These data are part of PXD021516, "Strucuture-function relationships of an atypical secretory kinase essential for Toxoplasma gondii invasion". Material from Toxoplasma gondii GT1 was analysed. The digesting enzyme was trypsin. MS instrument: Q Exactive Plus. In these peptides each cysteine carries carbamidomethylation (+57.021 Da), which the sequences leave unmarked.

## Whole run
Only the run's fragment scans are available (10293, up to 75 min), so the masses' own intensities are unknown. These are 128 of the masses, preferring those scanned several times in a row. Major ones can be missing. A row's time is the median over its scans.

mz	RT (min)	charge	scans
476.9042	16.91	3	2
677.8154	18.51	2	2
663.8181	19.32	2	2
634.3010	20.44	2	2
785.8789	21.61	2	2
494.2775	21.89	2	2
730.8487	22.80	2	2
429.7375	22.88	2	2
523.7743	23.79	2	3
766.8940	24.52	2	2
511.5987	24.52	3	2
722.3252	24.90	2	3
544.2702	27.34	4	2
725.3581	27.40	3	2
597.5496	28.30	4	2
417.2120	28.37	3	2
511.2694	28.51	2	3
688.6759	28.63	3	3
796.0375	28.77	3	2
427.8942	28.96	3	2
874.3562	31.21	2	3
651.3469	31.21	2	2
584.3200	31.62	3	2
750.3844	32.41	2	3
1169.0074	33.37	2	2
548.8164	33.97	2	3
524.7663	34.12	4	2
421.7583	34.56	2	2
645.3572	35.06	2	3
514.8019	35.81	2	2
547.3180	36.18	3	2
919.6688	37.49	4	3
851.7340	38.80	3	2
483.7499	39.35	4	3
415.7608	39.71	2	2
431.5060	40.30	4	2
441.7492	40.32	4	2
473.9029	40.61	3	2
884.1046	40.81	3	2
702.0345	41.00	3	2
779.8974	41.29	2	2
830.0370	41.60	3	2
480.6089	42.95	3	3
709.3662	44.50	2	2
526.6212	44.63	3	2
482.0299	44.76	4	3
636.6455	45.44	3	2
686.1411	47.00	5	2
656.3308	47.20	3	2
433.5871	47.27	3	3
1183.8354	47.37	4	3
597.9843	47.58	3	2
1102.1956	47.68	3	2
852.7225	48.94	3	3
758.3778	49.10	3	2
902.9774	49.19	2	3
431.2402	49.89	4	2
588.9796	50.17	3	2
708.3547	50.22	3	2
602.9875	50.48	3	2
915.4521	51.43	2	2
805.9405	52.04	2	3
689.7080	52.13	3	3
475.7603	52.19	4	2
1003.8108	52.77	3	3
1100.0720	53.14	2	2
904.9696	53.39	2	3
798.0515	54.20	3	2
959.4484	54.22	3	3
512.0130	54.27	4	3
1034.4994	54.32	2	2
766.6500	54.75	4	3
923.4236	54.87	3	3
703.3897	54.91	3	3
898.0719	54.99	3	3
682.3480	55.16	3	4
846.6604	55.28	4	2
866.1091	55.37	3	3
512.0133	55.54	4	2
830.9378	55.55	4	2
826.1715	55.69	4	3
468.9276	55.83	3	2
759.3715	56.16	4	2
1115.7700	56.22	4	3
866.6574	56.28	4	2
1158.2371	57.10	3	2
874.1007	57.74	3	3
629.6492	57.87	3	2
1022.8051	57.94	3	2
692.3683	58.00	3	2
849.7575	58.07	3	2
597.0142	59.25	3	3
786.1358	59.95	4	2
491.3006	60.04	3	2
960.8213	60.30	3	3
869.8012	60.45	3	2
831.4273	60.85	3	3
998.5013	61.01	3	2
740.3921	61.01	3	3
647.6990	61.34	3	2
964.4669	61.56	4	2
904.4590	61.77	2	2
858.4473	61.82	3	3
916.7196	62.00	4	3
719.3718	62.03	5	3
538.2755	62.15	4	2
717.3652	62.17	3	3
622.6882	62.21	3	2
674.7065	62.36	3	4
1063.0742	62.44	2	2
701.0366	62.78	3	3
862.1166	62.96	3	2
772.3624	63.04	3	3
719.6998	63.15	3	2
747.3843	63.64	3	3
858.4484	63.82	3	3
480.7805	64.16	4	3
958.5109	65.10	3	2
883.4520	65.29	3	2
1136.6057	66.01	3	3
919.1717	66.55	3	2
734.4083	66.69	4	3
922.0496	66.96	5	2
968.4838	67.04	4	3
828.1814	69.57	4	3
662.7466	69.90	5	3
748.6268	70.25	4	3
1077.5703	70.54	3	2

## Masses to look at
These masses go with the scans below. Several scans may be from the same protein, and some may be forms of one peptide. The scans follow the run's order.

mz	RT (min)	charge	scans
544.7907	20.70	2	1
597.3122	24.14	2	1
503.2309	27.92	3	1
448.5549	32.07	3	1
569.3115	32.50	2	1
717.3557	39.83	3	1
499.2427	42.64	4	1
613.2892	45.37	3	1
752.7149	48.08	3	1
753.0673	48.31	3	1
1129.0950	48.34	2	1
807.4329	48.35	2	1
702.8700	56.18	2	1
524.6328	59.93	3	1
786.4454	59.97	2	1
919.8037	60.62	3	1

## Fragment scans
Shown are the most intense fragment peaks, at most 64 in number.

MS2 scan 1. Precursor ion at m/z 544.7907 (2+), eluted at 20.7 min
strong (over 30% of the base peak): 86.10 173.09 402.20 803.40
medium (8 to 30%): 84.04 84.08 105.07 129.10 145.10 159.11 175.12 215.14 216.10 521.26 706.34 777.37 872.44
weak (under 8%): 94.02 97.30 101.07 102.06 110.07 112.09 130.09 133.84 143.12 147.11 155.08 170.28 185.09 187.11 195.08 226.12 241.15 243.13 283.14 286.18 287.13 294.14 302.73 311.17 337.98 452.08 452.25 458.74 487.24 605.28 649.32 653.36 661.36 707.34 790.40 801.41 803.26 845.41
Candidates:
* TAIPGQSATSR 99%
Protein: non-specific serine/threonine protein kinase (TGGT1_217600, S7V1I8)
Fragment ions: 175.12 -> y1 | 521.26 -> y5 | 649.32 -> y6 | 706.34 -> y7 | 803.40 -> y8 | 402.20 -> y8^2+ | 458.74 -> y9^2+ | 173.09 -> b2 | 286.18 -> b3 | 155.08 -> b2-H2O | 145.10 -> a2 | 216.10 -> int QS | 283.14 -> int PGQ | 287.13 -> int QSA | 84.04 -> Imm-Q-NH3 | 86.10 -> Imm-L/I | 101.07 -> Imm-Q | 112.09 -> Imm-R-NH3

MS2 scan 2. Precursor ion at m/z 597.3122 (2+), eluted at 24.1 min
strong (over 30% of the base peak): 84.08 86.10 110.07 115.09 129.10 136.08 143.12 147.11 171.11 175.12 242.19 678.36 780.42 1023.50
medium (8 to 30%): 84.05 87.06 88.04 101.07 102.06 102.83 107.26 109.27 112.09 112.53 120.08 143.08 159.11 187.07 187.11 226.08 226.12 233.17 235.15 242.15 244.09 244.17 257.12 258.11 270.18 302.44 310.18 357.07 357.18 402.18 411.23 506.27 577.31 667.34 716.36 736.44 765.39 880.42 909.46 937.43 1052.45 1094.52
Candidates:
* VANEIQQTYK 99%
Protein: Sec1 family protein (TGGT1_295000, A0A125YMM8)
Fragment ions: 147.11 -> y1 | 310.18 -> y2 | 667.34 -> y5 | 780.42 -> y6 | 909.46 -> y7 | 1023.50 -> y8 | 1094.52 -> y9 | 171.11 -> b2 | 129.10 -> y1-H2O | 765.39 -> b7-H2O | 143.12 -> a2 | 357.18 -> int NEI | 84.05 -> Imm-E-H2O | 84.08 -> Imm-K-NH3 | 86.10 -> Imm-L/I | 87.06 -> Imm-N | 101.07 -> Imm-Q | 102.06 -> Imm-E | 136.08 -> Imm-Y

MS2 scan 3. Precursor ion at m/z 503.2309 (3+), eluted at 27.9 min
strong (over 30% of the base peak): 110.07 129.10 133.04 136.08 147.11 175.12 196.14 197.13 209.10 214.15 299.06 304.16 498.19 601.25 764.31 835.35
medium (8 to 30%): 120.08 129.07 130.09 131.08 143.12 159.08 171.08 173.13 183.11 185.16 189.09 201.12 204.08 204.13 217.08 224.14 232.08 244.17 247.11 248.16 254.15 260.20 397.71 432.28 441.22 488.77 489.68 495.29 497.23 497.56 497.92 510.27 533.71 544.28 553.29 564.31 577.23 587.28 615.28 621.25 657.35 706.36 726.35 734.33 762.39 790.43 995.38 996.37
Candidates:
* QILSACAYCHER 99%
Protein: non-specific serine/threonine protein kinase (TGGT1_217600, S7V1I8)
Fragment ions: 175.12 -> y1 | 304.16 -> y2 | 441.22 -> y3 | 601.25 -> y4 | 764.31 -> y5 | 835.35 -> y6 | 995.38 -> y7 | 498.19 -> y7^2+ | 533.71 -> y8^2+ | 577.23 -> y9^2+ | 489.68 -> y7-NH3^2+ | 224.14 -> b2-H2O | 495.29 -> b5-H2O | 214.15 -> a2 | 497.23 -> prec-H2O^3+ | 110.07 -> Imm-H | 133.04 -> Imm-C(cam) | 136.08 -> Imm-Y | 497.56 -> prec-H2O^3+ M+1

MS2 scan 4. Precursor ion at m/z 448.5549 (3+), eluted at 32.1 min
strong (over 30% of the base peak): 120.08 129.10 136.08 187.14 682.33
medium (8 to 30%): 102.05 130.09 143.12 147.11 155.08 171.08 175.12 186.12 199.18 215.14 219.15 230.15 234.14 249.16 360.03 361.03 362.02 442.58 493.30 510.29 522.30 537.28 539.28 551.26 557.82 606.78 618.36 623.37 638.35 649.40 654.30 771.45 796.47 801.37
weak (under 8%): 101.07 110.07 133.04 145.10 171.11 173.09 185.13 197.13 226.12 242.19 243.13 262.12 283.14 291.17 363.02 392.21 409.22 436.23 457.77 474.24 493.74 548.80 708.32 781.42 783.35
Candidates:
* LEDGKFDFTGSK 99%
Protein: ATP synthase subunit beta (TGGT1_261950, A0A125YYY4)
Fragment ions: 147.11 -> y1 | 234.14 -> y2 | 291.17 -> y3 | 392.21 -> y4 | 539.28 -> y5 | 654.30 -> y6 | 801.37 -> y7 | 551.26 -> y10^2+ | 243.13 -> b2 | 129.10 -> y1-H2O | 130.09 -> y1-NH3 | 606.78 -> y11-H2O^2+ | 215.14 -> a2 | 102.05 -> Imm-E | 120.08 -> Imm-F

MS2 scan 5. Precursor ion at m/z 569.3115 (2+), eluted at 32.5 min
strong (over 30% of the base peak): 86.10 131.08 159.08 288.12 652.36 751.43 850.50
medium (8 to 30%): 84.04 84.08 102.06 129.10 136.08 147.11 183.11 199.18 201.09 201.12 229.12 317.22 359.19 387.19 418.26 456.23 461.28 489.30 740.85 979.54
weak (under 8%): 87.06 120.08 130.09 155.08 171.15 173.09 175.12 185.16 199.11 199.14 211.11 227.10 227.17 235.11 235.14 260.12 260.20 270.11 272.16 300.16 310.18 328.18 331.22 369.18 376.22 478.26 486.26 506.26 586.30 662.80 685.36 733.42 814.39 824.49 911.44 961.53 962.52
Candidates:
* SAEVVYATGLK 99%
Protein: RRM domain-containing protein (TGGT1_230160, A0A125YR22)
Fragment ions: 147.11 -> y1 | 260.20 -> y2 | 317.22 -> y3 | 418.26 -> y4 | 489.30 -> y5 | 652.36 -> y6 | 751.43 -> y7 | 376.22 -> y7^2+ | 850.50 -> y8 | 979.54 -> y9 | 159.08 -> b2 | 288.12 -> b3 | 387.19 -> b4 | 486.26 -> b5 | 129.10 -> y1-H2O | 130.09 -> y1-NH3 | 733.42 -> y7-H2O | 961.53 -> y9-H2O | 962.52 -> y9-NH3 | 270.11 -> b3-H2O | 369.18 -> b4-H2O | 131.08 -> a2 | 260.12 -> a3 | 359.19 -> a4 | 155.08 -> int AT-H2O | 171.15 -> int VV-CO | 173.09 -> int AT | 199.14 -> int VV | 201.09 -> int AE | 201.12 -> int EV-CO | 211.11 -> int EV-H2O | 229.12 -> int EV | 235.11 -> int YA | 272.16 -> int TGL | 300.16 -> int AEV | 310.18 -> int EVV-H2O | 328.18 -> int EVV | 84.04 -> Imm-E-H2O | 84.08 -> Imm-K-NH3 | 86.10 -> Imm-L/I | 102.06 -> Imm-E | 136.08 -> Imm-Y

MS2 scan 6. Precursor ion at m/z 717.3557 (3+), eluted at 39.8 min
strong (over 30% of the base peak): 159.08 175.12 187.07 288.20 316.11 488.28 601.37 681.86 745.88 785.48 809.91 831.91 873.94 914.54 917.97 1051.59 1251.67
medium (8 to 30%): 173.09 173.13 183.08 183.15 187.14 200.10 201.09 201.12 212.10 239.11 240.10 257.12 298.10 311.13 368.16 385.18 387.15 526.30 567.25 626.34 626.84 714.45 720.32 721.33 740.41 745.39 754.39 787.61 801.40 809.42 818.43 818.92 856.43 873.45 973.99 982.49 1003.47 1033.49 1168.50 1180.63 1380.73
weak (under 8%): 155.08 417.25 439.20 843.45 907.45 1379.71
Candidates:
* DAEAQQQQAEHEALIAELR 99%
Protein: Myosin F (TGGT1_278870, S7UZI5)
Fragment ions: 175.12 -> y1 | 288.20 -> y2 | 417.25 -> y3 | 488.28 -> y4 | 601.37 -> y5 | 714.45 -> y6 | 785.48 -> y7 | 914.54 -> y8 | 1051.59 -> y9 | 526.30 -> y9^2+ | 1180.63 -> y10 | 1251.67 -> y11 | 626.34 -> y11^2+ | 1379.71 -> y12 | 754.39 -> y13^2+ | 818.43 -> y14^2+ | 917.97 -> y16^2+ | 982.49 -> y17^2+ | 187.07 -> b2 | 316.11 -> b3 | 387.15 -> b4 | 681.86 -> y12-NH3^2+ | 745.39 -> y13-H2O^2+ | 745.88 -> y13-NH3^2+ | 809.42 -> y14-H2O^2+ | 809.91 -> y14-NH3^2+ | 873.45 -> y15-H2O^2+ | 873.94 -> y15-NH3^2+ | 973.99 -> y17-NH3^2+ | 298.10 -> b3-H2O | 159.08 -> a2 | 173.09 -> int AE-CO | 183.08 -> int AE-H2O | 200.10 -> int AQ | 201.09 -> int AE | 257.12 -> int QQ | 385.18 -> int QQQ | 626.84 -> y11^2+ M+1 | 818.92 -> y14^2+ M+1

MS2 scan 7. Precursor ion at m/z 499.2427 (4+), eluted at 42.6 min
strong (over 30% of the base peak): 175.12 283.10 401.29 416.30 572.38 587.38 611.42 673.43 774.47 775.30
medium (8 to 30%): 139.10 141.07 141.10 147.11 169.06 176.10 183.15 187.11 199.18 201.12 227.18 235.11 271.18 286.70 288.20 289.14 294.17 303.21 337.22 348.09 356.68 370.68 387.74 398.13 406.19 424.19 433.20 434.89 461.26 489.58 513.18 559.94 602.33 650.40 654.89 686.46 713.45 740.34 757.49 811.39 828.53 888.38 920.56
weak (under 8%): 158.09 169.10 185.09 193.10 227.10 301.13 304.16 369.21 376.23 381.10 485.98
Candidates:
* EGNDLYHEMMTTGVIKR 90%
Protein: ATP synthase subunit beta (TGGT1_261950, A0A125YYY4)
Fragment ions: 175.12 -> y1 | 303.21 -> y2 | 416.30 -> y3 | 572.38 -> y5 | 286.70 -> y5^2+ | 673.43 -> y6 | 337.22 -> y6^2+ | 774.47 -> y7 | 387.74 -> y7^2+ | 434.89 -> y11^3+ | 158.09 -> y1-NH3 | 169.06 -> b2-H2O | 283.10 -> b3-H2O | 398.13 -> b4-H2O

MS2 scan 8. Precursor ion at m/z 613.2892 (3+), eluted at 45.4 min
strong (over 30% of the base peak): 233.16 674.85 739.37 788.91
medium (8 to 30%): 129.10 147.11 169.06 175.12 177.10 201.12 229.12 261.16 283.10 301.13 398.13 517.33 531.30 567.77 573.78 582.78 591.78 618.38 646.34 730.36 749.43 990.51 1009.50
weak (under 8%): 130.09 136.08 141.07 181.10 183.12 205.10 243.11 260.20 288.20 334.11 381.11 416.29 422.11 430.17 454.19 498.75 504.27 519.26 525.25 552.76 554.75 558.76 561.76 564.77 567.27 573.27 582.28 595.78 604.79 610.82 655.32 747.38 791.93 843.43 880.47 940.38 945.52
Against scan 7, this peptide measures about 156.10 Da lighter. Shifted by that mass: that scan's y2 to 147.11 (y1 here), y3 to 260.20 (y2 here), y5 to 416.29 (y4 here), y6 to 517.33 (y5 here), y7 to 618.38 (y6 here).
Candidates:
* EGNDLYHEMMTTGVIK 99%
Protein: ATP synthase subunit beta (TGGT1_261950, A0A125YYY4)
Fragment ions: 147.11 -> y1 | 260.20 -> y2 | 416.29 -> y4 | 517.33 -> y5 | 618.38 -> y6 | 749.43 -> y7 | 880.47 -> y8 | 1009.50 -> y9 | 573.78 -> y10^2+ | 655.32 -> y11^2+ | 129.10 -> y1-H2O | 130.09 -> y1-NH3 | 169.06 -> b2-H2O | 283.10 -> b3-H2O | 398.13 -> b4-H2O | 940.38 -> b8-H2O | 430.17 -> int YHE | 136.08 -> Imm-Y

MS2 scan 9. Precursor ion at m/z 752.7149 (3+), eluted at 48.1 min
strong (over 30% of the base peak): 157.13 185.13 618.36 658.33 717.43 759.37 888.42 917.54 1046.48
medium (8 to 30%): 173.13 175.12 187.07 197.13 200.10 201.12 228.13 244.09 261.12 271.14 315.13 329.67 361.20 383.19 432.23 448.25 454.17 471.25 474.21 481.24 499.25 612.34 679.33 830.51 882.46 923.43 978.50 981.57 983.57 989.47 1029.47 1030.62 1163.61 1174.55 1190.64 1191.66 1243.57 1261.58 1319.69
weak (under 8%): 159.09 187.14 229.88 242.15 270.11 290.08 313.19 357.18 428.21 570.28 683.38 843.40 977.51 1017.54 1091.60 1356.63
Candidates:
* ALADGALAAQLSQGTETPEAWR 99%
Protein: Myosin F (TGGT1_278870, S7UZI5)
Fragment ions: 175.12 -> y1 | 361.20 -> y2 | 432.23 -> y3 | 658.33 -> y5 | 329.67 -> y5^2+ | 759.37 -> y6 | 888.42 -> y7 | 989.47 -> y8 | 1046.48 -> y9 | 1174.55 -> y10 | 1261.58 -> y11 | 185.13 -> b2 | 428.21 -> b5 | 499.25 -> b6 | 612.34 -> b7 | 683.38 -> b8 | 882.46 -> b10 | 1029.47 -> y9-NH3 | 1243.57 -> y11-H2O | 1356.63 -> y12-H2O | 679.33 -> y12-NH3^2+ | 481.24 -> b6-H2O | 157.13 -> a2 | 471.25 -> a6 | 173.13 -> int LS-CO | 187.07 -> int AD | 200.10 -> int AQ | 201.12 -> int LS | 242.15 -> int QL | 244.09 -> int ADG | 271.14 -> int AAQ | 313.19 -> int AQL | 315.13 -> int ADGA | 357.18 -> int LADG | 159.09 -> Imm-W

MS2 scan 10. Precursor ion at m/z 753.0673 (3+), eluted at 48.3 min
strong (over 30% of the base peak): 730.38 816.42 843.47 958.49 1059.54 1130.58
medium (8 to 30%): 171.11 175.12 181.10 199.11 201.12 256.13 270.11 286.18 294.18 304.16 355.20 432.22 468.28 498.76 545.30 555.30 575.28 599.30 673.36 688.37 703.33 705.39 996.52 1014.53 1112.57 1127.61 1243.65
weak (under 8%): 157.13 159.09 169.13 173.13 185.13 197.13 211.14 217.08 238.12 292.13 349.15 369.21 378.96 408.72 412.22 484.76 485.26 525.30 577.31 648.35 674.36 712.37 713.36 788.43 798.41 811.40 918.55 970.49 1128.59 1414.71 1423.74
Candidates:
* IPSAVGYQPTLATDLGQLQER 98%
Protein: ATP synthase subunit beta (TGGT1_261950, A0A125YYY4)
Fragment ions: 175.12 -> y1 | 304.16 -> y2 | 432.22 -> y3 | 545.30 -> y4 | 673.36 -> y5 | 730.38 -> y6 | 843.47 -> y7 | 958.49 -> y8 | 1059.54 -> y9 | 1130.58 -> y10 | 1243.65 -> y11 | 211.14 -> b2 | 369.21 -> b4 | 468.28 -> b5 | 525.30 -> b6 | 688.37 -> b7 | 816.42 -> b8 | 1014.53 -> b10 | 1127.61 -> b11 | 1414.71 -> b14 | 712.37 -> y6-H2O | 713.36 -> y6-NH3 | 1112.57 -> y10-H2O | 1423.74 -> y13-H2O | 798.41 -> b8-H2O | 996.52 -> b10-H2O | 788.43 -> a8 | 157.13 -> int LA-CO | 171.11 -> int AV | 181.10 -> int PT-H2O | 185.13 -> int LA | 199.11 -> int PT | 217.08 -> int TD | 238.12 -> int PSA-H2O | 256.13 -> int PSA | 286.18 -> int TLA | 292.13 -> int YQ | 349.15 -> int GYQ | 355.20 -> int PSAV | 412.22 -> int PSAVG | 575.28 -> int PSAVGY | 599.30 -> int PTLATD

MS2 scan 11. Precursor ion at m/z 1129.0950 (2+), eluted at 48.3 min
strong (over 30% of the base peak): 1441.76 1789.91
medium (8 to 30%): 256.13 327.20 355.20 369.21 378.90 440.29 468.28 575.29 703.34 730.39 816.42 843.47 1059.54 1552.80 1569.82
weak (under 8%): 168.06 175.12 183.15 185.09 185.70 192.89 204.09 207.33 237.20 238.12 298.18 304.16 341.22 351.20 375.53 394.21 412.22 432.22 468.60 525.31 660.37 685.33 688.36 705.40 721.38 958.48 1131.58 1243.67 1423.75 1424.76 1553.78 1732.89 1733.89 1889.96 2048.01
Same neutral mass as scan 10, in a different charge state and at about the same time. Recurring here: scan 10's y1, y2, y3, y6, y7, y8, y9 and y11.
Candidates:
* IPSAVGYQPTLATDLGQLQER 99%
Protein: ATP synthase subunit beta (TGGT1_261950, A0A125YYY4)
Fragment ions: 175.12 -> y1 | 304.16 -> y2 | 432.22 -> y3 | 730.39 -> y6 | 843.47 -> y7 | 958.48 -> y8 | 1059.54 -> y9 | 1243.67 -> y11 | 1441.76 -> y13 | 721.38 -> y13^2+ | 1569.82 -> y14 | 1732.89 -> y15 | 1789.91 -> y16 | 298.18 -> b3 | 369.21 -> b4 | 468.28 -> b5 | 525.31 -> b6 | 688.36 -> b7 | 816.42 -> b8 | 1423.75 -> y13-H2O | 1552.80 -> y14-NH3 | 351.20 -> b4-H2O | 183.15 -> a2 | 341.22 -> a4 | 440.29 -> a5 | 660.37 -> a7 | 185.09 -> int PS | 238.12 -> int PSA-H2O | 256.13 -> int PSA | 355.20 -> int PSAV | 412.22 -> int PSAVG | 575.29 -> int PSAVGY | 1424.76 -> y13-H2O M+1 | 1733.89 -> y15 M+1

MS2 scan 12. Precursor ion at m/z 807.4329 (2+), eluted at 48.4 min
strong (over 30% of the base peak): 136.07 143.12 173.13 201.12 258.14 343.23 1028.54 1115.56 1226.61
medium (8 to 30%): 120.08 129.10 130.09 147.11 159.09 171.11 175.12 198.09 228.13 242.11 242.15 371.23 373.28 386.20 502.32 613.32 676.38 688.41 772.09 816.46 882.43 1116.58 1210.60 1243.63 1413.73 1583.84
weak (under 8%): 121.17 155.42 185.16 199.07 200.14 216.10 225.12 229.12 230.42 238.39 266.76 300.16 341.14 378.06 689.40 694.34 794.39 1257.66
Candidates:
* SIGIQSPDQWELIK 99%
Protein: non-specific serine/threonine protein kinase (TGGT1_217600, S7V1I8)
Fragment ions: 147.11 -> y1 | 373.28 -> y3 | 502.32 -> y4 | 688.41 -> y5 | 816.46 -> y6 | 1028.54 -> y8 | 1115.56 -> y9 | 1243.63 -> y10 | 1413.73 -> y12 | 201.12 -> b2 | 258.14 -> b3 | 371.23 -> b4 | 129.10 -> y1-H2O | 130.09 -> y1-NH3 | 1226.61 -> y10-NH3 | 613.32 -> y10-H2O^2+ | 173.13 -> a2 | 343.23 -> a4 | 143.12 -> int IG-CO | 171.11 -> int IG | 198.09 -> int QS-H2O | 216.10 -> int QS | 242.15 -> int IQ | 341.14 -> int PDQ | 386.20 -> int GIQS | 159.09 -> Imm-W

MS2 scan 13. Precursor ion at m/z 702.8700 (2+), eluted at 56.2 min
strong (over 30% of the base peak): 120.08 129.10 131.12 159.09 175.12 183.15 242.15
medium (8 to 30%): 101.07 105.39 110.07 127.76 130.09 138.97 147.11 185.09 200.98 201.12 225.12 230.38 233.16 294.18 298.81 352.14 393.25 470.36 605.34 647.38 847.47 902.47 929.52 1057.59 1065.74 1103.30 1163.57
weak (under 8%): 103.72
Candidates:
* LQNFFNTFVFK 99%
Protein: Myosin F (TGGT1_278870, S7UZI5)
Fragment ions: 147.11 -> y1 | 294.18 -> y2 | 393.25 -> y3 | 902.47 -> y7 | 1163.57 -> y9 | 242.15 -> b2 | 129.10 -> y1-H2O | 130.09 -> y1-NH3 | 225.12 -> b2-NH3 | 101.07 -> Imm-Q | 120.08 -> Imm-F

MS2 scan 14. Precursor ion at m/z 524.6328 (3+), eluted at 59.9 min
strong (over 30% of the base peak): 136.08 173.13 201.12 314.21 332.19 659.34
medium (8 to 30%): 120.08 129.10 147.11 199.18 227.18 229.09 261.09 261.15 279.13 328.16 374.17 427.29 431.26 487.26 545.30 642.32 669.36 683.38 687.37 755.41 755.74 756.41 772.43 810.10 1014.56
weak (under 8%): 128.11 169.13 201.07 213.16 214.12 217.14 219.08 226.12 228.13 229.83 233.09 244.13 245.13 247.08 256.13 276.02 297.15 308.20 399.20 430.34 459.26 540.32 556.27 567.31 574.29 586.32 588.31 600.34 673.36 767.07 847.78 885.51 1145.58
Candidates:
* TVLIMELINNVANK 99%
Protein: ATP synthase subunit beta (TGGT1_261950, A0A125YYY4)
Fragment ions: 147.11 -> y1 | 261.15 -> y2 | 332.19 -> y3 | 431.26 -> y4 | 545.30 -> y5 | 659.34 -> y6 | 772.43 -> y7 | 885.51 -> y8 | 1014.56 -> y9 | 1145.58 -> y10 | 201.12 -> b2 | 314.21 -> b3 | 427.29 -> b4 | 687.37 -> b6 | 129.10 -> y1-H2O | 244.13 -> y2-NH3 | 642.32 -> y6-NH3 | 540.32 -> b5-H2O | 669.36 -> b6-H2O | 173.13 -> a2 | 199.18 -> int LI-CO | 213.16 -> int VL | 214.12 -> int NV | 217.14 -> int IM-CO | 227.18 -> int LI | 228.13 -> int IN | 229.09 -> int NN | 233.09 -> int ME-CO | 245.13 -> int IM | 261.09 -> int ME | 328.16 -> int NNV | 374.17 -> int IME | 399.20 -> int NNVA | 487.26 -> int LIME

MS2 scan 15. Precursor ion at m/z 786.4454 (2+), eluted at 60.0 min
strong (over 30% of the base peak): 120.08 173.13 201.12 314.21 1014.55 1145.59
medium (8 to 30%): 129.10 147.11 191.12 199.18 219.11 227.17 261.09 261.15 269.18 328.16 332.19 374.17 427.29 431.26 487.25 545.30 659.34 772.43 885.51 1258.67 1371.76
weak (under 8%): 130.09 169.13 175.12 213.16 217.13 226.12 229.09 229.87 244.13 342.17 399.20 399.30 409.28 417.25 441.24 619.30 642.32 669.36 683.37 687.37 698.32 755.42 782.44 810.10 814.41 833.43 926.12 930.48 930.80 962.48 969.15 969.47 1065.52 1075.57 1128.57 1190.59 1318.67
Same neutral mass as scan 14, at another charge and at about the same time. Recurring here: scan 14's y3, y4, y5, y6, y7, y8, y9 and y10.
Candidates:
* TVLIMELINNVANK 99%
Protein: ATP synthase subunit beta (TGGT1_261950, A0A125YYY4)
Fragment ions: 147.11 -> y1 | 261.15 -> y2 | 332.19 -> y3 | 431.26 -> y4 | 545.30 -> y5 | 659.34 -> y6 | 772.43 -> y7 | 885.51 -> y8 | 1014.55 -> y9 | 1145.59 -> y10 | 1258.67 -> y11 | 1371.76 -> y12 | 201.12 -> b2 | 314.21 -> b3 | 427.29 -> b4 | 687.37 -> b6 | 129.10 -> y1-H2O | 130.09 -> y1-NH3 | 244.13 -> y2-NH3 | 642.32 -> y6-NH3 | 1128.57 -> y10-NH3 | 409.28 -> b4-H2O | 669.36 -> b6-H2O | 782.44 -> b7-H2O | 173.13 -> a2 | 399.30 -> a4 | 199.18 -> int LI-CO | 213.16 -> int VL | 227.17 -> int LI | 229.09 -> int NN | 261.09 -> int ME | 328.16 -> int NNV | 342.17 -> int INN | 374.17 -> int IME | 399.20 -> int NNVA | 441.24 -> int INNV | 487.25 -> int LIME
Probable second peptide in the scan: AFEEADIVHSEGEVNPVKDLETISDELR, 4+, precursor 786.13. Ions: 175.12 -> y1 | 219.11 -> b2 | 417.25 -> y3 | 619.30 -> y5 | 833.43 -> y7 | 962.48 -> y8 | 1190.59 -> y10 | 1318.67 -> y11

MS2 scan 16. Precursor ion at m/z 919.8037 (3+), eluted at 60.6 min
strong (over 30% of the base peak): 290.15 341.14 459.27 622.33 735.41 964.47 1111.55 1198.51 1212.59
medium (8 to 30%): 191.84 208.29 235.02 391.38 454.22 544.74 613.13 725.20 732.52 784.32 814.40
Candidates:
* AAFAPDQIPVSFSTITFNDIYGVQR 90%
Protein: Glutathione peroxidase (TGGT1_266120, A0A125YUY1)
Fragment ions: 459.27 -> y4 | 622.33 -> y5 | 735.41 -> y6 | 964.47 -> y8 | 1111.55 -> y9 | 1212.59 -> y10 | 290.15 -> b3 | 814.40 -> b8 | 341.14 -> int PDQ | 454.22 -> int PDQI

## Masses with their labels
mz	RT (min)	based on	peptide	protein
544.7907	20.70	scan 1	TAIPGQSATSR	non-specific serine/threonine protein kinase (S7V1I8)
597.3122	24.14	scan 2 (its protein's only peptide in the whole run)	VANEIQQTYK	Sec1 family protein (A0A125YMM8) (rests on one peptide)
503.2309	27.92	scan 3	QILSACAYCHER	non-specific serine/threonine protein kinase (S7V1I8)
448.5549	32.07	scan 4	LEDGKFDFTGSK	ATP synthase subunit beta (A0A125YYY4)
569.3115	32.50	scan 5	SAEVVYATGLK	RRM domain-containing protein (A0A125YR22)
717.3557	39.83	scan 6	DAEAQQQQAEHEALIAELR	Myosin F (S7UZI5)
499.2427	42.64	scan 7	EGNDLYHEMMTTGVIKR	ATP synthase subunit beta (A0A125YYY4)
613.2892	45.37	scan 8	EGNDLYHEMMTTGVIK	ATP synthase subunit beta (A0A125YYY4)
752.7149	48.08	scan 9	ALADGALAAQLSQGTETPEAWR	Myosin F (S7UZI5)
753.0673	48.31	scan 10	IPSAVGYQPTLATDLGQLQER	ATP synthase subunit beta (A0A125YYY4)
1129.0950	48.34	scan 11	IPSAVGYQPTLATDLGQLQER	ATP synthase subunit beta (A0A125YYY4)
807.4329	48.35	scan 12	SIGIQSPDQWELIK	non-specific serine/threonine protein kinase (S7V1I8)
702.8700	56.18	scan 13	LQNFFNTFVFK	Myosin F (S7UZI5)
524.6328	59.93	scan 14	TVLIMELINNVANK	ATP synthase subunit beta (A0A125YYY4)
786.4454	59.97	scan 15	TVLIMELINNVANK	ATP synthase subunit beta (A0A125YYY4)
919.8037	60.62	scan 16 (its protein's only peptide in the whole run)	AAFAPDQIPVSFSTITFNDIYGVQR	Glutathione peroxidase (A0A125YUY1) (rests on one peptide)

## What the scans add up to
- Scans 1, 3 and 12: 3 peptides of non-specific serine/threonine protein kinase (TGGT1_217600, S7V1I8). These scans cover residues 135-145, 213-226 and 291-302 of its 666 residues.
- Scans 4, 7, 8, 10, 11, 14 and 15: 5 peptides of ATP synthase subunit beta (TGGT1_261950, A0A125YYY4). These scans cover residues 234-247, 263-279, 282-293 and 354-374 of its 560 residues.
- Scans 6, 9 and 13: 3 peptides of Myosin F (TGGT1_278870, S7UZI5). These scans cover residues 543-553, 773-794 and 1128-1146 of its 1953 residues.